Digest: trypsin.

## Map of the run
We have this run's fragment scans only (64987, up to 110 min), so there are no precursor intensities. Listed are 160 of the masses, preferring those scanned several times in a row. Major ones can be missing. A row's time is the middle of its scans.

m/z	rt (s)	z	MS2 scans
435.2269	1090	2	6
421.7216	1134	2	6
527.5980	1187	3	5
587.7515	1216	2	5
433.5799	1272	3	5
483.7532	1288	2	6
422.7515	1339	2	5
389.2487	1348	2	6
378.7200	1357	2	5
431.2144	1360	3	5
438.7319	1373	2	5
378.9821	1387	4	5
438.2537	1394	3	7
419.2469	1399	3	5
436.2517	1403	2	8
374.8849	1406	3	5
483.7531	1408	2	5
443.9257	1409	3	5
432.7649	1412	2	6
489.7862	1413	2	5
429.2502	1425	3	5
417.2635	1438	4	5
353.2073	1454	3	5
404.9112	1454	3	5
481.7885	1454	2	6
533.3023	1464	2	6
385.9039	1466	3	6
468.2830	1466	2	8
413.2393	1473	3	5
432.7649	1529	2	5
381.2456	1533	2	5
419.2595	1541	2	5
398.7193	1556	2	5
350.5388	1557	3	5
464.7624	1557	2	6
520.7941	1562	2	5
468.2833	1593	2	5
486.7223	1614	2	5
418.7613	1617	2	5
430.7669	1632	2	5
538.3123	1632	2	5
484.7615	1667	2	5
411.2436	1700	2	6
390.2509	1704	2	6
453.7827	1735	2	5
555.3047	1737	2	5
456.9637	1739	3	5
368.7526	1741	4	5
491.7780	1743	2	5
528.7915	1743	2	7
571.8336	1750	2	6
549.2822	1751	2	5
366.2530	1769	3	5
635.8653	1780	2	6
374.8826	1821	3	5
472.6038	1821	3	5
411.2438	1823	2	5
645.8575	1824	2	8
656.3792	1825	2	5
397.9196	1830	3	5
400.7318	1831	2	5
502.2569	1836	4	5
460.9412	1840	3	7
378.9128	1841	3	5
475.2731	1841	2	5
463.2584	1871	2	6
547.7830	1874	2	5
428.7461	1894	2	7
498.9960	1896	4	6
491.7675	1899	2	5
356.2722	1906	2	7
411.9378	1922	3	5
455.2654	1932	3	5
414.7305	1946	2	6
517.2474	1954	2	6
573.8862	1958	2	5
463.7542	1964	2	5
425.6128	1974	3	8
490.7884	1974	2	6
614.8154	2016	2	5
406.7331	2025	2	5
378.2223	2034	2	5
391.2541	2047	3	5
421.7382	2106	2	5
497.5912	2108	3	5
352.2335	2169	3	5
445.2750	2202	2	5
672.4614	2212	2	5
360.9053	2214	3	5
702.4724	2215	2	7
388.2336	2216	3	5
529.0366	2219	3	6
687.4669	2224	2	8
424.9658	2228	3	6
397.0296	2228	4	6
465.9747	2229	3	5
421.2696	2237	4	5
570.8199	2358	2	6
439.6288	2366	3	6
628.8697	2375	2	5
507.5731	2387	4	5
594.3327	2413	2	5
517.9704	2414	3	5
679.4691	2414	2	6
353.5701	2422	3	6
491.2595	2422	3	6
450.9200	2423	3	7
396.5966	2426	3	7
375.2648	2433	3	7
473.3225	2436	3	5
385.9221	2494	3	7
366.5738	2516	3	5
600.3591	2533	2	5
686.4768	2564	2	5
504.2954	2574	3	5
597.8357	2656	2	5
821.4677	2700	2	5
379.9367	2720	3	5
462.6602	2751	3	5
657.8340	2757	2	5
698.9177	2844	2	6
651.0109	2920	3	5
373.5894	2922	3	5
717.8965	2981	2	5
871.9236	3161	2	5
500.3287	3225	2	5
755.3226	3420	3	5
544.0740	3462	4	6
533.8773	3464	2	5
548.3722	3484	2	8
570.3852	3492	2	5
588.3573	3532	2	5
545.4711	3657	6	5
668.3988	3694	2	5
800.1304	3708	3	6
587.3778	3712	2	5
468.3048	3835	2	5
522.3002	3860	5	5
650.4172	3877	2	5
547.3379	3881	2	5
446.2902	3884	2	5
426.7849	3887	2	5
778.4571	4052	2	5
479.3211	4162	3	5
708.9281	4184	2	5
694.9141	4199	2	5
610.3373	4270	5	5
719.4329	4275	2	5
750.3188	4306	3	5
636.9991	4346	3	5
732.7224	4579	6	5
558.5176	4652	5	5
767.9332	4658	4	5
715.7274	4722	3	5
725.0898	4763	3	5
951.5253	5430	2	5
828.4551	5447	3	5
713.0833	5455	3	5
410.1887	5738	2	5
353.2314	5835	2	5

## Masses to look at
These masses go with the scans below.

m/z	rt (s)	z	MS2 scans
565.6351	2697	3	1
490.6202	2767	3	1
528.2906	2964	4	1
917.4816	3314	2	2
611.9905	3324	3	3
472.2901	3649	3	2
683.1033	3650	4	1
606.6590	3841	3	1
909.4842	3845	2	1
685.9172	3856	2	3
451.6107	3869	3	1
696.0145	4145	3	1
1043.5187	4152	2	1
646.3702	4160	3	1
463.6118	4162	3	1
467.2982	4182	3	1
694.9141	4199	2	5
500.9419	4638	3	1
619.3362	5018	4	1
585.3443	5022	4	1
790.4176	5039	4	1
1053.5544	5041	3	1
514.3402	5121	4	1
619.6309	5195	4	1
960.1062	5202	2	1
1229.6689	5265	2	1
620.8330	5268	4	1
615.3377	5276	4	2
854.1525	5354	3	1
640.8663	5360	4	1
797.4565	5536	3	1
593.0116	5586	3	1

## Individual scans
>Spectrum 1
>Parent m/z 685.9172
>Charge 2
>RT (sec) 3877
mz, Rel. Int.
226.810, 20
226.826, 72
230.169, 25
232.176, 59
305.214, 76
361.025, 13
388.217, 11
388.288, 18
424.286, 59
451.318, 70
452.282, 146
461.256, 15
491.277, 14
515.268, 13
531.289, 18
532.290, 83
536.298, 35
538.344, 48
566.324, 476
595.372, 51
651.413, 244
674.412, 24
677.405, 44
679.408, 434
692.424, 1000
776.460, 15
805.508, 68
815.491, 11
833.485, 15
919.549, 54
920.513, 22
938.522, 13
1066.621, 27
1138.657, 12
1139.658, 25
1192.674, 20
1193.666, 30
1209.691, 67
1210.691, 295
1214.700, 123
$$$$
Identified fragments:
305.214: whole tag
424.286: a1
451.318: y1
452.282: b1
566.324: b2
595.372: y3
651.413: a3
674.412: y4-H2O
677.405: parent-NH3++
679.408: b3
692.424: y4
776.460: b4
805.508: y5
833.485: b5
919.549: y6
920.513: b6
Likeliest peptide: [TMTpro]-FNIPGSK[TMTpro] (0.99)

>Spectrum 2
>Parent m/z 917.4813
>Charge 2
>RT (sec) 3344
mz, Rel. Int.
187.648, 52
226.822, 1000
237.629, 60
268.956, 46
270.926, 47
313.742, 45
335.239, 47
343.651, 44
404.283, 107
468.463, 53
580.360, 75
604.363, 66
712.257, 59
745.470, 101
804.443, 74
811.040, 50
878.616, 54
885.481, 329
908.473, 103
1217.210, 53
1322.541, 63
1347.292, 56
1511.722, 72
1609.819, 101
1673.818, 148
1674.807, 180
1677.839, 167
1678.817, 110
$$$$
Identified fragments:
404.283: b1
580.360: y2
604.363: b3
804.443: b5
885.481: parent-CH4SO++
908.473: parent-H2O++
Likeliest peptide: [TMTpro]-VAEAEM[Oxidation]ATMEK[TMTpro] (0.45); alternatively [TMTpro]-VAEAEMATM[Oxidation]EK[TMTpro] (0.45)
Too few site-determining ions to place the modification firmly.

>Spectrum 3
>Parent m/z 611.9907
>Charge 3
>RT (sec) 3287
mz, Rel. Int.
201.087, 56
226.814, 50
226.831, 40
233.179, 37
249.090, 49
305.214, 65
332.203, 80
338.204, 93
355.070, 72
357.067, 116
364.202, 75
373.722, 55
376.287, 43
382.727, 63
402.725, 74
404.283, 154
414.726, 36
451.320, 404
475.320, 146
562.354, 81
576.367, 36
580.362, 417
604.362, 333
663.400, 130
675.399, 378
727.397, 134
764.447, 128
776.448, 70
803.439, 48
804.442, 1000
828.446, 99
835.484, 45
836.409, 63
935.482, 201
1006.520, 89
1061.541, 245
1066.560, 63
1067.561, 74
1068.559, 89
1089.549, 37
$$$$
Identified fragments:
201.087: int(AE)
249.090: int(TM[Oxidation])
305.214: whole tag
332.203: y3-CH4SO++
364.202: y3++
376.287: a1
382.727: y4-CH4SO++
404.283: b1
414.726: y4++
451.320: y1
475.320: b2
562.354: y2-H2O
576.367: a3
580.362: y2
604.362: b3
663.400: y3-CH4SO
675.399: b4
727.397: y3
764.447: y4-CH4SO
776.448: a5
804.442: b5
828.446: y4
835.484: y5-CH4SO
935.482: b6
1006.520: b7
1089.549: b8-H2O
Likeliest peptide: [TMTpro]-VAEAEMATM[Oxidation]EK[TMTpro] (0.99)

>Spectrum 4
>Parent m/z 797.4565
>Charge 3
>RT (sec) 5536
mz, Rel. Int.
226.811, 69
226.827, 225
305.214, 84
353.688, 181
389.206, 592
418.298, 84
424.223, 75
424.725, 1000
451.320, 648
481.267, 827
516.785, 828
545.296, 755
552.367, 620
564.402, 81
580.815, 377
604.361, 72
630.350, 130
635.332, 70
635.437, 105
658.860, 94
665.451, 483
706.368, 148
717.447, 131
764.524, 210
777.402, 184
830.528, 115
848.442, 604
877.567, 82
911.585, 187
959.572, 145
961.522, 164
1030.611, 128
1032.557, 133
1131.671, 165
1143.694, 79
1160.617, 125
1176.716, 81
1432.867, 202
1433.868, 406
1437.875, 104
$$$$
Identified fragments:
305.214: whole tag
451.320: y1
552.367: y2
635.332: b4
665.451: y3
706.368: b5
764.524: y4
777.402: b6
848.442: b7
911.585: y5
961.522: b8
1032.557: b9
1131.671: y7
1160.617: b11
Likeliest peptide: [TMTpro]-DSAGAAALAGAVGYFVLTK[TMTpro] (0.99)
Likely co-fragmented peptide: [TMTpro]-LGELLEALK[TMTpro] [z=2] - y2 564.402, b3 604.361, y3 635.437, b4 717.447, b5 830.528, y5 877.567, b6 959.572, b7 1030.611, b8 1143.694, y8 1176.716

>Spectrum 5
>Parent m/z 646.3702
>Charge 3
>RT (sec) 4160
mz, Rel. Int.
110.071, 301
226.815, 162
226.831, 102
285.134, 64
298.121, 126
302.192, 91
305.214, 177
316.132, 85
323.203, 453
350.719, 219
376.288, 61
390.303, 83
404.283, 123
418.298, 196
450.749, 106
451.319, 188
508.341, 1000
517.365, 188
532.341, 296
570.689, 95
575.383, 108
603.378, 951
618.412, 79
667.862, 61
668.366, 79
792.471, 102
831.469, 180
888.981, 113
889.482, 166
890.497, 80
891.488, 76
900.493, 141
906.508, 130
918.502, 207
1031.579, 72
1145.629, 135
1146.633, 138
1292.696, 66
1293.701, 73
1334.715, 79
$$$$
Identified fragments:
110.071: Imm-H
285.134: int(FH)
298.121: int(PMS-H2O)
305.214: whole tag
316.132: int(PMS)
323.203: y3++
390.303: a1
418.298: b1
451.319: y1
508.341: y2
532.341: b2
575.383: a3
603.378: b3
667.862: y9++
668.366: y9++ 13C
792.471: y4
831.469: b5
889.482: y5-NH3
900.493: b6-H2O
906.508: y5
918.502: b6
1031.579: b7
1145.629: b8
1146.633: b8 13C
1292.696: b9
1293.701: b9 13C
1334.715: y9
Likeliest peptide: [TMTpro]-LNAPMSLNFHGK[TMTpro] (0.99)

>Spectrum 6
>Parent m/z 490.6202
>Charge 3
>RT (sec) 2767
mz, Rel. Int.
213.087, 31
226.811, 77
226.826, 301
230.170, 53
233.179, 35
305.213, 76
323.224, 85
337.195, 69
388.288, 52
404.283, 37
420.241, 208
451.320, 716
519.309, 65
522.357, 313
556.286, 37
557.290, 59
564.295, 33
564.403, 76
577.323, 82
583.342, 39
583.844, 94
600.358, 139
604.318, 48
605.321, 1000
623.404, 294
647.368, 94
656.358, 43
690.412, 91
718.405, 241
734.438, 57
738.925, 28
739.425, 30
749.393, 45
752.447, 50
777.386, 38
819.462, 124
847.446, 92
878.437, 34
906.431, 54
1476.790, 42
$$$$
Identified fragments:
305.213: whole tag
420.241: b1
451.320: y1
522.357: y2
577.323: a3
605.321: b3
623.404: y3
690.412: a4
718.405: b4
734.438: y4-H2O
752.447: y4
847.446: b5
Likeliest peptide: [TMTpro]-DANLETAK[TMTpro] (0.99)

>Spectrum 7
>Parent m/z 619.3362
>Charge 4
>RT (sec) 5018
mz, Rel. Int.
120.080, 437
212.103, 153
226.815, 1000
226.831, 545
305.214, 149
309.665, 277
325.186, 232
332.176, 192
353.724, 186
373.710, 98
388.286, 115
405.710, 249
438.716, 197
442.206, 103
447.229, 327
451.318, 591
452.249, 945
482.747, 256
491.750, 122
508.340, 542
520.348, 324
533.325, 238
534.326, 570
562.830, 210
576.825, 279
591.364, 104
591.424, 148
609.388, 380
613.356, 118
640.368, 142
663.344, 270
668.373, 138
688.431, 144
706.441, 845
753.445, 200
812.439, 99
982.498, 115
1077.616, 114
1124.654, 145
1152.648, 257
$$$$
Identified fragments:
120.080: Imm-F
305.214: whole tag
325.186: int(PLN)
353.724: y4++
451.318: y1
452.249: b1
508.340: y2
609.388: y3
663.344: b3
688.431: y4-H2O
706.441: y4
982.498: b6
Likeliest peptide: [TMTpro]-M[Oxidation]PNFTAVTDFPLNPTGK[TMTpro] (0.90)

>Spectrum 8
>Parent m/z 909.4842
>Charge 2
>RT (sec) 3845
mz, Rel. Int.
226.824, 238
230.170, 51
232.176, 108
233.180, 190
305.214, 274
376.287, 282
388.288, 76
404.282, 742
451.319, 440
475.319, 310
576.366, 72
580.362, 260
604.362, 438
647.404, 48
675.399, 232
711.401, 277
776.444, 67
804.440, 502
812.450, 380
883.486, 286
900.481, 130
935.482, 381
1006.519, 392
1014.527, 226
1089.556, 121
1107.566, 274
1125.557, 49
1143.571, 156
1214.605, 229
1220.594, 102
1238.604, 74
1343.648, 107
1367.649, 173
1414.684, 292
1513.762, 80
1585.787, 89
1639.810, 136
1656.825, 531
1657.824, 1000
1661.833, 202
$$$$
Against scan 3, this peptide measures about 16.00 Da lighter. Shared peaks include scan 3's b2, b3, b4, b5, b6, b7, y1 and y2. Shifted by that mass: scan 3's y3 to 711.401, y4 to 812.450.
Identified fragments:
305.214: whole tag
376.287: a1
404.282: b1
451.319: y1
475.319: b2
576.366: a3
580.362: y2
604.362: b3
647.404: a4
675.399: b4
711.401: y3
776.444: a5
804.440: b5
812.450: y4
883.486: y5
900.481: parent-H2O++
935.482: b6
1006.519: b7
1014.527: y6
1089.556: b8-H2O
1107.566: b8
1125.557: y7-H2O
1143.571: y7
1214.605: y8
1220.594: b9-H2O
1238.604: b9
1343.648: y9
1367.649: b10
1414.684: y10
Likeliest peptide: [TMTpro]-VAEAEMATMEK[TMTpro] (0.99)

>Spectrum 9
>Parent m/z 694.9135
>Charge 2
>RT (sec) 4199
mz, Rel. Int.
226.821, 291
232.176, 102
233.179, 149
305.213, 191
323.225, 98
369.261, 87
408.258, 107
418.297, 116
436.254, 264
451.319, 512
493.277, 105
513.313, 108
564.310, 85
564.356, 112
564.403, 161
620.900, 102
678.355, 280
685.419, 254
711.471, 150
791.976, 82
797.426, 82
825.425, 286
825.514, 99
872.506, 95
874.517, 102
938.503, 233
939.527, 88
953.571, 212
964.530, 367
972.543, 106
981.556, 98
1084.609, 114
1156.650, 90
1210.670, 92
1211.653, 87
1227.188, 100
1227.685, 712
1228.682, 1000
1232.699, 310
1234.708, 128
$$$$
Identified fragments:
305.213: whole tag
408.258: a1
436.254: b1
451.319: y1
493.277: b2
564.310: b3
564.403: y2
678.355: b4
711.471: y3
797.426: a5
825.425: b5
825.514: y4
938.503: b6
953.571: y6
Likeliest peptide: [TMTpro]-MGANFLK[TMTpro] (0.99)

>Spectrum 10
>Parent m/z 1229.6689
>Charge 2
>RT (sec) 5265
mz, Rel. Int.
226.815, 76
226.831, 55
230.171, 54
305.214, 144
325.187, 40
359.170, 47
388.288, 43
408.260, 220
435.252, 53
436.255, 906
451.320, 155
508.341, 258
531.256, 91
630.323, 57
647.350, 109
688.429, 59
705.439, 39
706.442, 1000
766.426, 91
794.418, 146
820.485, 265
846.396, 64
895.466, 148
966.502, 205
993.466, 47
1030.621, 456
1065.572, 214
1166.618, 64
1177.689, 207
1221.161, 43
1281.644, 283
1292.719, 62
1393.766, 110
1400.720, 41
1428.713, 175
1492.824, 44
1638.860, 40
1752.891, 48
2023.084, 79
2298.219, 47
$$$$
Compared with scan 7, this peptide measures about 15.99 Da lighter. Recurring here: scan 7's y1, y2 and y4. Moved by the same mass: scan 7's b1 to 436.255, b3 to 647.350, b6 to 966.502.
Identified fragments:
305.214: whole tag
325.187: int(PLN)
359.170: int(PNF)
408.260: a1
436.255: b1
451.320: y1
508.341: y2
531.256: int(PNFTA)
630.323: b3-NH3
647.350: b3
688.429: y4-H2O
706.442: y4
766.426: a4
794.418: b4
820.485: y5
895.466: b5
966.502: b6
1030.621: y7
1065.572: b7
1166.618: b8
1177.689: y8
1221.161: parent-NH3++
1281.644: b9
1292.719: y9
1393.766: y10
1400.720: a10
1428.713: b10
1492.824: y11
1638.860: b12
1752.891: b13
2023.084: y16
Likeliest peptide: [TMTpro]-MPNFTAVTDFPLNPTGK[TMTpro] (0.99)

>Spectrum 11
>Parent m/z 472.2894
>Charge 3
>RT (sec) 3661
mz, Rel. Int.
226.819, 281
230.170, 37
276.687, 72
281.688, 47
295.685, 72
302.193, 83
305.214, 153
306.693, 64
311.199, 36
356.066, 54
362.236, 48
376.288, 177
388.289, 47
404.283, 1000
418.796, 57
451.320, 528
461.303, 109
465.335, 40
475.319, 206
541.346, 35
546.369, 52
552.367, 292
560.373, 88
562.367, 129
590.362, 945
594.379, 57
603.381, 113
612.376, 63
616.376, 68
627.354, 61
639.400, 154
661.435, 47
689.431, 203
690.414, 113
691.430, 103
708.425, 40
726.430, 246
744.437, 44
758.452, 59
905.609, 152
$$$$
Identified fragments:
276.687: y2++
305.214: whole tag
311.199: y3-H2O++
376.288: a1
404.283: b1
451.320: y1
552.367: y2
562.367: a2
590.362: b2
639.400: y3
661.435: a3
689.431: b3
708.425: y4-H2O
726.430: y4
758.452: b4-H2O
Likeliest peptide: [TMTpro]-VWVSSTK[TMTpro] (0.99)

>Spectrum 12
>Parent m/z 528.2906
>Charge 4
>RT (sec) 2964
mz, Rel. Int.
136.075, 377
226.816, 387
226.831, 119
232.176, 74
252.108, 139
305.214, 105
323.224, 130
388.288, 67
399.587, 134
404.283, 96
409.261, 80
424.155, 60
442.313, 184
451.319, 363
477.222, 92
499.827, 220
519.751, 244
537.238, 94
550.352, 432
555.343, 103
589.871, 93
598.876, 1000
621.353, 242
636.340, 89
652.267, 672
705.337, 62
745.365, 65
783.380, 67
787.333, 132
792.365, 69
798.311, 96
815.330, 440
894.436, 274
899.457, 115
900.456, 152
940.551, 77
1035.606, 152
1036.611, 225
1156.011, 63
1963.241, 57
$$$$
Identified fragments:
136.075: Imm-Y
252.108: b2
305.214: whole tag
399.587: y5+++
424.155: b4
442.313: y2++
451.319: y1
499.827: y3++
537.238: b5
550.352: y4++
589.871: y5-H2O++
598.876: y5++
652.267: b6
787.333: a7
798.311: b7-NH3
815.330: b7
Likeliest peptide: HNDGLDYVPTDK[TMTpro]K[TMTpro] (0.99)

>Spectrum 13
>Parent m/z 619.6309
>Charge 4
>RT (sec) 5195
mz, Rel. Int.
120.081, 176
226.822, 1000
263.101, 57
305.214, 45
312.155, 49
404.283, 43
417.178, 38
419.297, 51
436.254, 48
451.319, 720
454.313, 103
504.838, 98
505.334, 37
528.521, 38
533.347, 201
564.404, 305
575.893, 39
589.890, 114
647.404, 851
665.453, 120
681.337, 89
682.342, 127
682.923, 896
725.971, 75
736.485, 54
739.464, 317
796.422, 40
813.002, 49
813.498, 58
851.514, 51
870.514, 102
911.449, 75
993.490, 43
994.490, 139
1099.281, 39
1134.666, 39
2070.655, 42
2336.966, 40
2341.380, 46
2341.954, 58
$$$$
Identified fragments:
120.081: Imm-F
263.101: int(FD)
305.214: whole tag
404.283: b1
451.319: y1
454.313: b3++
504.838: b4++
533.347: b5++
564.404: y2
589.890: b6++
647.404: b7++
665.453: y3
682.923: b8++
736.485: y4
739.464: b9++
813.002: b10++
813.498: b10++ 13C
851.514: y5
870.514: b11++
Likeliest peptide: [TMTpro]-VK[TMTpro]ATGLDALFDATIK[TMTpro] (0.65); alternatively [TMTpro]-VK[TMTpro]ATGLDALFDATLK[TMTpro] (0.35)
The I/L forms fit the peaks equally well.

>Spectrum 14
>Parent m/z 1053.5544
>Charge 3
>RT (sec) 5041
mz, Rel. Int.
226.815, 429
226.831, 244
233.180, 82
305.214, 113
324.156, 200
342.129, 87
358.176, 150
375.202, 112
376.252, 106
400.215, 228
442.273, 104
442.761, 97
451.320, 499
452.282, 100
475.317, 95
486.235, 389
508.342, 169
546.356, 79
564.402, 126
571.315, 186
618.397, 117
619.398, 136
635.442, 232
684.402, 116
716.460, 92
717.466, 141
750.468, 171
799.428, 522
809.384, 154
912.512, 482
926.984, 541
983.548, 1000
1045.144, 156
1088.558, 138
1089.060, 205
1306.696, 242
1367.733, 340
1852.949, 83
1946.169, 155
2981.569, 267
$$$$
Identified fragments:
305.214: whole tag
324.156: int(PPE)
342.129: int(PDE)
358.176: int(PPY)
400.215: b4++
442.273: b1
451.320: y1
486.235: int(PPYQ)
564.402: y2
571.315: b2
635.442: y3
684.402: b3
750.468: y4
799.428: b4
912.512: b5
926.984: y13++
983.548: b6
1088.558: y16++
1089.060: y16++ 13C
1306.696: b9
1367.733: y9
1852.949: y13
Likeliest peptide: [TMTpro]-HELDIAPPEPPYQPDEIYDALK[TMTpro] (0.99)

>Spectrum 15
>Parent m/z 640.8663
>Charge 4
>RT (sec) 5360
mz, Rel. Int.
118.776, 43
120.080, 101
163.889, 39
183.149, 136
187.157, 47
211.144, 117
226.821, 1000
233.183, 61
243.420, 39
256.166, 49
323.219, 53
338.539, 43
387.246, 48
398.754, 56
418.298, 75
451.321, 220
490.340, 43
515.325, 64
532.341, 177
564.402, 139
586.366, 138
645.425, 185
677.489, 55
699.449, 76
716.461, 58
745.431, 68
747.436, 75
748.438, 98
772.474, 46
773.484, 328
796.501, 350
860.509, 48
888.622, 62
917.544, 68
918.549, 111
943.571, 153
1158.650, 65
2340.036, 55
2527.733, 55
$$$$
Identified fragments:
120.080: Imm-F
398.754: y7++
418.298: b1
515.325: y4
532.341: b2
586.366: y5
645.425: b3
699.449: y6
716.461: b4
773.484: b5
796.501: y7
943.571: y8
Likeliest peptide: [TMTpro]-LNLAGVSGSADLSQFPIALVQR (0.99)

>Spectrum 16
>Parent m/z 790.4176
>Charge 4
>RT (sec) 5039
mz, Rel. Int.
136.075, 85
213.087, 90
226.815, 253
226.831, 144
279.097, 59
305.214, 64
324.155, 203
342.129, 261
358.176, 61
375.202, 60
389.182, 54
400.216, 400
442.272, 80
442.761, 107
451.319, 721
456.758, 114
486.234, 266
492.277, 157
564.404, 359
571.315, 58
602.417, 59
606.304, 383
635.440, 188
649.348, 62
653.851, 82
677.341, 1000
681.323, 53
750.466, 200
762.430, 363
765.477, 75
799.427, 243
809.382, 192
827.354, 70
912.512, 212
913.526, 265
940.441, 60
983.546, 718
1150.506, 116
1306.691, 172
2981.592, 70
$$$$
Same neutral mass as scan 14, in a different charge state and at about the same time. Shared peaks include scan 14's b4++, b5, b6, b9, y1, y2, y3 and y4.
Identified fragments:
136.075: Imm-Y
213.087: int(PD)
279.097: int(YD)
305.214: whole tag
324.155: int(PPE)
342.129: int(PDE)
358.176: int(PPY)
389.182: int(PYQ)
400.216: b4++
442.272: b1
451.319: y1
456.758: b5++
486.234: int(PPYQ)
492.277: b6++
564.404: y2
571.315: b2
635.440: y3
653.851: b9++
681.323: int(PPEPPY)
750.466: y4
799.427: b4
912.512: b5
913.526: y5
983.546: b6
1306.691: b9
Likeliest peptide: [TMTpro]-HELDIAPPEPPYQPDEIYDALK[TMTpro] (0.99)

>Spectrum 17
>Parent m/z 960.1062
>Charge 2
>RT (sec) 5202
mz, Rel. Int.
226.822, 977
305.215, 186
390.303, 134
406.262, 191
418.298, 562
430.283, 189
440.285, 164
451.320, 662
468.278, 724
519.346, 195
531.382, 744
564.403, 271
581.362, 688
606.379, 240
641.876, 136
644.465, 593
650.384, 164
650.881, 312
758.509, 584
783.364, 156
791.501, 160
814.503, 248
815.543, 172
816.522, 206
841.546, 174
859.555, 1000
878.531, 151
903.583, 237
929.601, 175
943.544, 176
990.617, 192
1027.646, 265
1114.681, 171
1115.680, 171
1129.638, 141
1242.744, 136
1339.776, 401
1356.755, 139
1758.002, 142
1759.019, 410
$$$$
Identified fragments:
305.215: whole tag
406.262: b1
451.320: y1
519.346: b2
564.403: y2
606.379: b3
816.522: b5
903.583: y5
929.601: b6
990.617: y6
Likeliest peptide: [TMTpro]-TISPLISPELLK[TMTpro] (0.99)
Likely co-fragmented peptide: [TMTpro]-YLPLSVESYIK[TMTpro] [z=2] - b2 581.362, b4 791.501, y4 814.503, b5 878.531, y5 943.544, y7 1129.638, y9 1339.776

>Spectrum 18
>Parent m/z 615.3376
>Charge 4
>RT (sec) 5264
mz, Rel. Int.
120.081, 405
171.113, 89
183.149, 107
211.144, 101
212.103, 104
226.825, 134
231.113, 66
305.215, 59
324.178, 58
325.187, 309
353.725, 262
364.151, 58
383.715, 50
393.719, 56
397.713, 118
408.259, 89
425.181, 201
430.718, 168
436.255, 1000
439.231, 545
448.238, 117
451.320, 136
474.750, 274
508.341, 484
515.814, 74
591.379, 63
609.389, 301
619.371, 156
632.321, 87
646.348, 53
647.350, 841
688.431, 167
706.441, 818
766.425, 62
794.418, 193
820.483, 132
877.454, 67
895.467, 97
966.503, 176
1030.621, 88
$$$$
The same neutral mass as scan 10, in a different charge state and at about the same time. Shared peaks include that scan's b4, b5, b6, y1, y2, y4, y5 and y7.
Identified fragments:
120.081: Imm-F
171.113: int(AV)
183.149: int(PL-CO)
211.144: int(PL)
212.103: int(PN)
305.215: whole tag
325.187: int(PLN)
353.725: y4++
364.151: int(TDF)
408.259: a1
436.255: b1
451.320: y1
508.341: y2
515.814: y7++
591.379: y3-H2O
609.389: y3
647.350: b3
688.431: y4-H2O
706.441: y4
766.425: a4
794.418: b4
820.483: y5
877.454: b5-H2O
895.467: b5
966.503: b6
1030.621: y7
Likeliest peptide: [TMTpro]-MPNFTAVTDFPLNPTGK[TMTpro] (0.99)

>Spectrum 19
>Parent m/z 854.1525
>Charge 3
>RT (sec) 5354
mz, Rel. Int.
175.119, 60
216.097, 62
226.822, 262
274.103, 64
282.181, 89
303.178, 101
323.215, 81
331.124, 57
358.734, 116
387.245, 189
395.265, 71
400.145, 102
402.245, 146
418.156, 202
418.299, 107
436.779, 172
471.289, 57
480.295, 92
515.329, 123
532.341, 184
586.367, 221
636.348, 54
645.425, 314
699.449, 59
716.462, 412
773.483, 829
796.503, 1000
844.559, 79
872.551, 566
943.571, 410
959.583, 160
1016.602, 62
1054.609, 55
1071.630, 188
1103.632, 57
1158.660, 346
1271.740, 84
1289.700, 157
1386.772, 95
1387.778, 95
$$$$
Same neutral mass as scan 15, at another charge and at about the same time. Shared peaks include that scan's b3, b4, b5, y4, y5, y6, y7 and y8.
Identified fragments:
175.119: y1
216.097: int(SQ)
274.103: int(SAD)
282.181: int(PIA)
303.178: y2
331.124: int(GSAD)
395.265: int(PIAL)
402.245: y3
418.299: b1
515.329: y4
532.341: b2
586.367: y5
645.425: b3
699.449: y6
716.462: b4
773.483: b5
796.503: y7
844.559: a6
872.551: b6
943.571: y8
959.583: b7
1016.602: b8
1054.609: y9-NH3
1071.630: y9
1103.632: b9
1158.660: y10
1271.740: y11
1289.700: b11
1386.772: y12
1387.778: y12 13C
Likeliest peptide: [TMTpro]-LNLAGVSGSADLSQFPIALVQR (0.99)

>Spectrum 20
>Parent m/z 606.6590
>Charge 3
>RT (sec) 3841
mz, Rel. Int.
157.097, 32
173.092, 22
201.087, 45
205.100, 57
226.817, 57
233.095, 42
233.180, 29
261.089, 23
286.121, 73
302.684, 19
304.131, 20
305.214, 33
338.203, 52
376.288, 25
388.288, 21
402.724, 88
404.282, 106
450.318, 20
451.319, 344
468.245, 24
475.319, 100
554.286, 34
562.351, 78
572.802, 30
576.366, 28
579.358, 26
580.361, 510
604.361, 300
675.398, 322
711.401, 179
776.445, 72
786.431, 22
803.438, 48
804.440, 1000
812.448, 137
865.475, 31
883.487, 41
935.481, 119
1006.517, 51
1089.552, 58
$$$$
The same neutral mass as scan 8, in a different charge state and at about the same time. Shared peaks include that scan's b5, b6, b7, y1, y2, y3, y4 and y5.
Identified fragments:
173.092: int(AT)
201.087: int(AE)
205.100: int(TM-CO)
233.095: int(TM)
261.089: int(EM)
286.121: int(MAT-H2O)
304.131: int(MAT)
305.214: whole tag
376.288: a1
404.282: b1
451.319: y1
475.319: b2
562.351: y2-H2O
576.366: a3
580.361: y2
604.361: b3
675.398: b4
711.401: y3
776.445: a5
786.431: b5-H2O
804.440: b5
812.448: y4
865.475: y5-H2O
883.487: y5
935.481: b6
1006.517: b7
1089.552: b8-H2O
Likeliest peptide: [TMTpro]-VAEAEMATMEK[TMTpro] (0.99)

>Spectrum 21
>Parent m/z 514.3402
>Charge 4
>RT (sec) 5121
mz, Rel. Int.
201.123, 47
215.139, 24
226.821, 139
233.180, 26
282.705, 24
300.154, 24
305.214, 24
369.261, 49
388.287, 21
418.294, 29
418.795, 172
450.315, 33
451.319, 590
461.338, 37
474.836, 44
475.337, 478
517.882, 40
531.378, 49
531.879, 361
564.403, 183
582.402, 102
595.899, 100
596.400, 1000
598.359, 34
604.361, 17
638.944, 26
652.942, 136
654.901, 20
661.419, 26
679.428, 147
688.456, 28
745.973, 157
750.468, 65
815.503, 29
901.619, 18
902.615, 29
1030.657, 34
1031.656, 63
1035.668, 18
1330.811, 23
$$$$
Identified fragments:
282.705: y2++
300.154: int(IAD)
305.214: whole tag
369.261: b1++
418.795: b2++
451.319: y1
475.337: b3++
531.879: b4++
564.403: y2
596.400: b5++
652.942: b6++
661.419: y3-H2O
679.428: y3
688.456: b7++
745.973: b8++
750.468: y4
Likeliest peptide: [TMTpro]-K[TMTpro]VLLEIADLK[TMTpro] (0.99)

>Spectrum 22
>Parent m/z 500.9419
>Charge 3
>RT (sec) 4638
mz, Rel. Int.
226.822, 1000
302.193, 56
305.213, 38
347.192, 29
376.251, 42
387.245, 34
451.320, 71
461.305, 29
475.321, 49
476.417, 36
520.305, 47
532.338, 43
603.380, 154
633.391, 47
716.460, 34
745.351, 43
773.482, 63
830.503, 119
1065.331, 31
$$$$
Identified fragments: -
Likeliest peptide: unknown

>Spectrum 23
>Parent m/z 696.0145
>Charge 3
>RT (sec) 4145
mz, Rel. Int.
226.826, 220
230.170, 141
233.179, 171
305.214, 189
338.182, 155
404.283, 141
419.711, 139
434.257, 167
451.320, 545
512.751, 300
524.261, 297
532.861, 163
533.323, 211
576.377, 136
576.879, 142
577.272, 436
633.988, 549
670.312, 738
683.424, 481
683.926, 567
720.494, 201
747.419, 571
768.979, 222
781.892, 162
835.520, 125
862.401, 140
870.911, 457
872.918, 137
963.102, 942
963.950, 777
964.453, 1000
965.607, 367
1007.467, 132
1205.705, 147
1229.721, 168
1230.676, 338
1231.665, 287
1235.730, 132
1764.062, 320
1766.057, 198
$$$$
Identified fragments:
305.214: whole tag
434.257: b1
512.751: y7++
524.261: y3
533.323: b2
577.272: y8++
670.312: y9++
747.419: b4
781.892: b10++
1007.467: y7-NH3
Likeliest peptide: [TMTpro]-EVVDWETRNEYRW (0.99)

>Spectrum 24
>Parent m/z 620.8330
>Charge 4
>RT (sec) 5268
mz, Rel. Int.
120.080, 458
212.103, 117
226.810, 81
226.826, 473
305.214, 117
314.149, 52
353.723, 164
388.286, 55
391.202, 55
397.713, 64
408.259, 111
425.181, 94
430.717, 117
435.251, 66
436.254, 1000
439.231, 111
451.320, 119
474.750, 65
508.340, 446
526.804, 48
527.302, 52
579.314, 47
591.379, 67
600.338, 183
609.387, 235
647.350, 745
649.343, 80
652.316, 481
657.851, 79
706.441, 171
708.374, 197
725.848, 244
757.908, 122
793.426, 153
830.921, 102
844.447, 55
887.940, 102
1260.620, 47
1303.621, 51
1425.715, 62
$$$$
Compared with scan 10, the neutral mass is about 21.98 Da heavier. The peaks in common include that scan's b1, b3, y1, y2 and y4. Shifted by that mass: scan 10's b9 to 1303.621.
Identified fragments:
120.080: Imm-F
212.103: int(PN)
305.214: whole tag
353.723: y4++
408.259: a1
436.254: b1
451.320: y1
508.340: y2
591.379: y3-H2O
609.387: y3
647.350: b3
649.343: y9-NH3++
657.851: y9++
706.441: y4
708.374: y10++
757.908: y11++
793.426: y12++
1303.621: b9
Likeliest peptide: [TMTpro]-MPNFTAVTDFPLNPTGK[TMTpro] and a sodium ion in place of a proton (+21.982 Da), position not fixed by the fragments (0.90)

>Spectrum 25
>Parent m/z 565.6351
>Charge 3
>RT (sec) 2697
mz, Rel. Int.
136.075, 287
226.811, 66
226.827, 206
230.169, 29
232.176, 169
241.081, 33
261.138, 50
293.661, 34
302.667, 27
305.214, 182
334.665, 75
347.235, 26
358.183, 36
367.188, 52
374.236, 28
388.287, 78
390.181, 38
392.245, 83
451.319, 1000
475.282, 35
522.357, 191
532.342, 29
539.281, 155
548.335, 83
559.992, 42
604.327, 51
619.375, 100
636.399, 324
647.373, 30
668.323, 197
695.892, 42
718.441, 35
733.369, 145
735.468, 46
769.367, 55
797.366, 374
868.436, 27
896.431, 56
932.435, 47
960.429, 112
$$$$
Identified fragments:
136.075: Imm-Y
305.214: whole tag
392.245: b1
451.319: y1
475.282: b2-CH4SO
522.357: y2
539.281: b2
604.327: b3-CH4SO
619.375: y3-NH3
636.399: y3
668.323: b3
718.441: y4-NH3
733.369: b4-CH4SO
735.468: y4
769.367: a4
797.366: b4
896.431: b5-CH4SO
932.435: a5
960.429: b5
Likeliest peptide: [TMTpro]-SM[Oxidation]EEYVNAK[TMTpro] (0.99)

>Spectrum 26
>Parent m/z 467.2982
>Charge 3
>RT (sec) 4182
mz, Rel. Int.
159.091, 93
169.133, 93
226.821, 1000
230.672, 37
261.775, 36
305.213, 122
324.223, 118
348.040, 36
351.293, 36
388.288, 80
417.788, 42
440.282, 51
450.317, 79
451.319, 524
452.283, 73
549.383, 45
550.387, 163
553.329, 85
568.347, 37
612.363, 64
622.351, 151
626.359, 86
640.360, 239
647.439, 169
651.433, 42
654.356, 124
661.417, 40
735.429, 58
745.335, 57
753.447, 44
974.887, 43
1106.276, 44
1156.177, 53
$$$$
Identified fragments:
305.213: whole tag
324.223: y3++
451.319: y1
452.283: b1
550.387: y2
553.329: b2
612.363: a3
622.351: b3-H2O
640.360: b3
647.439: y3
735.429: b4-H2O
753.447: b4
Likeliest peptide: [TMTpro]-FTSIPVK[TMTpro] (0.98)

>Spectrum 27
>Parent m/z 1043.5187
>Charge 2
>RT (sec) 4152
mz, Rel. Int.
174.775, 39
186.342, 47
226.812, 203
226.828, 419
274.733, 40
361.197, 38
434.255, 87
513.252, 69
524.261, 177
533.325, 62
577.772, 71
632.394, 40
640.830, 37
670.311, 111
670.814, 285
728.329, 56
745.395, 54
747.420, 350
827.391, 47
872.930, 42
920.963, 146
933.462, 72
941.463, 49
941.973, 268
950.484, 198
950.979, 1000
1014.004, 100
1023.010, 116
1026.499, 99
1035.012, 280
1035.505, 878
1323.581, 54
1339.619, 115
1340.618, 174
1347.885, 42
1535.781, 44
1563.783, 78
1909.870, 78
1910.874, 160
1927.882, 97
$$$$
Same neutral mass as scan 23, in a different charge state and at about the same time. Shared peaks include that scan's b1, b2, b4, y3 and y9++.
Identified fragments:
361.197: y2
434.255: b1
524.261: y3
533.325: b2
632.394: b3
670.311: y9++
747.420: b4
1035.012: parent-NH3++
1339.619: y9
1340.618: y9 13C
Likeliest peptide: [TMTpro]-EVVDWETRNEYRW (0.99)

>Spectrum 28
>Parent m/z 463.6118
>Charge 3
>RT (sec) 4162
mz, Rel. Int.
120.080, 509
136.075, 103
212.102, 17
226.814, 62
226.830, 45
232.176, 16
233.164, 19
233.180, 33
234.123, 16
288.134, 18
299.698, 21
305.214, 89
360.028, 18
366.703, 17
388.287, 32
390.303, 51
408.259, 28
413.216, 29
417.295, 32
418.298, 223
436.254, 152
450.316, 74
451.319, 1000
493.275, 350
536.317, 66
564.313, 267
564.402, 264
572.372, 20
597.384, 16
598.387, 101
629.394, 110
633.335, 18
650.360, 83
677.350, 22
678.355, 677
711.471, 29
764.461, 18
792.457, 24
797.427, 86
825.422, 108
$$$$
Same neutral mass as scan 9, at another charge. Shared peaks include scan 9's b1, b2, b3, b4, b5, y1, y2 and y3.
Identified fragments:
120.080: Imm-F
305.214: whole tag
408.259: a1
436.254: b1
451.319: y1
493.275: b2
536.317: a3
564.313: b3
564.402: y2
650.360: a4
678.355: b4
711.471: y3
797.427: a5
825.422: b5
Likeliest peptide: [TMTpro]-MGANFLK[TMTpro] (0.99)

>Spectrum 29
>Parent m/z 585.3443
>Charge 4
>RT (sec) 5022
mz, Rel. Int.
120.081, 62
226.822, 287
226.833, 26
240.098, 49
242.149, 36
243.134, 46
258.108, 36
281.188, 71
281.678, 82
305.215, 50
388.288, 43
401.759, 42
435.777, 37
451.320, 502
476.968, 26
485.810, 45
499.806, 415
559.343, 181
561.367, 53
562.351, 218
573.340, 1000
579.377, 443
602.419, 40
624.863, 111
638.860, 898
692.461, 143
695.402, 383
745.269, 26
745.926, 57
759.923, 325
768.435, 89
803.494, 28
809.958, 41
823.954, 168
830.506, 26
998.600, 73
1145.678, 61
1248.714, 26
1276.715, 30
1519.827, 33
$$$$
Identified fragments:
120.081: Imm-F
240.098: int(EQ-H2O)
242.149: int(LQ)
243.134: int(LE)
258.108: int(EQ)
281.678: y2-NH3++
305.215: whole tag
435.777: b5++
451.320: y1
499.806: b6++
561.367: y2-H2O
562.351: y2-NH3
573.340: b7++
579.377: y2
638.860: b8++
692.461: y3
695.402: b9++
759.923: b10++
803.494: y4-NH3
823.954: b11++
998.600: b6
1145.678: b7
1248.714: a8
1276.715: b8
Likeliest peptide: [TMTpro]-RPQALQFMLEQIQK[TMTpro] (0.99)

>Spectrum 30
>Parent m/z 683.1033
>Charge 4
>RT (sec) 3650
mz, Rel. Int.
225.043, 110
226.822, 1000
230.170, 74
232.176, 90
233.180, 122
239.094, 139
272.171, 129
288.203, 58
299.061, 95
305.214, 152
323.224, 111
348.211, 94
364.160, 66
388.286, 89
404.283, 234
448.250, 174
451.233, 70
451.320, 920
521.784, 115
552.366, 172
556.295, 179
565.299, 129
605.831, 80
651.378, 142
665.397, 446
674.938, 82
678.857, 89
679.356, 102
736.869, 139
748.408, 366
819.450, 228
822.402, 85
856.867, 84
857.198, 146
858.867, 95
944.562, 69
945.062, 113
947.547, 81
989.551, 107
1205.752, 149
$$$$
Identified fragments:
272.171: y2
305.214: whole tag
348.211: b4++
364.160: int(PEH)
404.283: b1
448.250: b6++
521.784: b7++
556.295: b8-H2O++
565.299: b8++
605.831: b9-H2O++
679.356: b10++
736.869: b11++
748.408: y6
819.450: y7
822.402: b13++
989.551: y9
Likeliest peptide: [TMTpro]-VPHGAEFSVEDNGPGIAPEHIPR (0.99)

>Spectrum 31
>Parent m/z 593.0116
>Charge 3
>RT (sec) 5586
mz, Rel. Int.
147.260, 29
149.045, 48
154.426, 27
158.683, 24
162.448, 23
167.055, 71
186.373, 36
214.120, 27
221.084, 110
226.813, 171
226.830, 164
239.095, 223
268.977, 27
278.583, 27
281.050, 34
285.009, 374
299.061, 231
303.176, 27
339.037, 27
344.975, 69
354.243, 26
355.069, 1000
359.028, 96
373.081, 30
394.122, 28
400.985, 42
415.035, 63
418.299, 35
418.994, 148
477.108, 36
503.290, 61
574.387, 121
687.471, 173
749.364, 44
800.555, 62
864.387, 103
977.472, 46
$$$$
Identified fragments:
303.176: y2
418.299: b1
503.290: y4
574.387: b3
687.471: b4
749.364: y6
800.555: b5
864.387: y7
977.472: y8
Likeliest peptide: [TMTpro]-IVGLIIDMDSLQR (0.99)

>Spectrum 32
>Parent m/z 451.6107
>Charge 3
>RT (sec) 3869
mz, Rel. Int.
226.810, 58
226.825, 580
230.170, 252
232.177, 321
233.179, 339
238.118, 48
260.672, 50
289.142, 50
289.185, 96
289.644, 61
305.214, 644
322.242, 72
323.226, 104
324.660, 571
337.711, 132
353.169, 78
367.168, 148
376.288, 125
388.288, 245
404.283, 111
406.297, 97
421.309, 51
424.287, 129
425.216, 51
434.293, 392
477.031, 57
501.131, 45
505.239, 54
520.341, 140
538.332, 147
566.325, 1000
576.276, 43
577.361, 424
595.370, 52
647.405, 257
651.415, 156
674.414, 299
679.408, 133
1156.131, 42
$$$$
Against scan 1, the neutral mass is about 18.01 Da lighter. Recurring here: scan 1's b2 and b3. Moved by the same mass: scan 1's y3 to 577.361, y4 to 674.414.
Identified fragments:
260.672: y2++
289.185: y3++
305.214: whole tag
337.711: y4++
424.287: a1
434.293: y1-NH3
520.341: y2
538.332: a2
566.325: b2
577.361: y3
651.415: a3
674.414: y4
679.408: b3
Likeliest peptide: [TMTpro]-FNIPGS[Dehydrated]K[TMTpro] (0.90)

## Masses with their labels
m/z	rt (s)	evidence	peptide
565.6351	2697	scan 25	[TMTpro]-SM[Oxidation]EEYVNAK[TMTpro]
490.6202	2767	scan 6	[TMTpro]-DANLETAK[TMTpro]
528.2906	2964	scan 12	HNDGLDYVPTDK[TMTpro]K[TMTpro]
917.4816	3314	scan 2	[TMTpro]-VAEAEM[Oxidation]ATMEK[TMTpro] (site uncertain)
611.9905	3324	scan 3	[TMTpro]-VAEAEMATM[Oxidation]EK[TMTpro]
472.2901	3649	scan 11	[TMTpro]-VWVSSTK[TMTpro]
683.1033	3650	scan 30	[TMTpro]-VPHGAEFSVEDNGPGIAPEHIPR
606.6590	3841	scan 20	[TMTpro]-VAEAEMATMEK[TMTpro]
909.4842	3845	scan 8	[TMTpro]-VAEAEMATMEK[TMTpro]
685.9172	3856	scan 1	[TMTpro]-FNIPGSK[TMTpro]
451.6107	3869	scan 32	[TMTpro]-FNIPGS[Dehydrated]K[TMTpro]
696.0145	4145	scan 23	[TMTpro]-EVVDWETRNEYRW
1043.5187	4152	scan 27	[TMTpro]-EVVDWETRNEYRW
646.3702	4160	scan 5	[TMTpro]-LNAPMSLNFHGK[TMTpro]
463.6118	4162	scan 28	[TMTpro]-MGANFLK[TMTpro]
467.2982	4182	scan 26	[TMTpro]-FTSIPVK[TMTpro]
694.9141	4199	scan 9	[TMTpro]-MGANFLK[TMTpro]
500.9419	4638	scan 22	not assigned
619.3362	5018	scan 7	[TMTpro]-M[Oxidation]PNFTAVTDFPLNPTGK[TMTpro]
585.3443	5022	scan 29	[TMTpro]-RPQALQFMLEQIQK[TMTpro]
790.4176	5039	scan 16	[TMTpro]-HELDIAPPEPPYQPDEIYDALK[TMTpro]
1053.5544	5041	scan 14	[TMTpro]-HELDIAPPEPPYQPDEIYDALK[TMTpro]
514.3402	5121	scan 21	[TMTpro]-K[TMTpro]VLLEIADLK[TMTpro]
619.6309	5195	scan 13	[TMTpro]-VK[TMTpro]ATGLDALFDATIK[TMTpro] (I or L uncertain)
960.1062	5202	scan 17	[TMTpro]-TISPLISPELLK[TMTpro]
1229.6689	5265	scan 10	[TMTpro]-MPNFTAVTDFPLNPTGK[TMTpro]
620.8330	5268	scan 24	[TMTpro]-MPNFTAVTDFPLNPTGK[TMTpro] with a sodium ion in place of a proton (+21.982 Da) (unlocalised)
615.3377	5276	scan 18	[TMTpro]-MPNFTAVTDFPLNPTGK[TMTpro]
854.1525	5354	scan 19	[TMTpro]-LNLAGVSGSADLSQFPIALVQR
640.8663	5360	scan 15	[TMTpro]-LNLAGVSGSADLSQFPIALVQR
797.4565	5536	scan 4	[TMTpro]-DSAGAAALAGAVGYFVLTK[TMTpro]
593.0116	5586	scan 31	[TMTpro]-IVGLIIDMDSLQR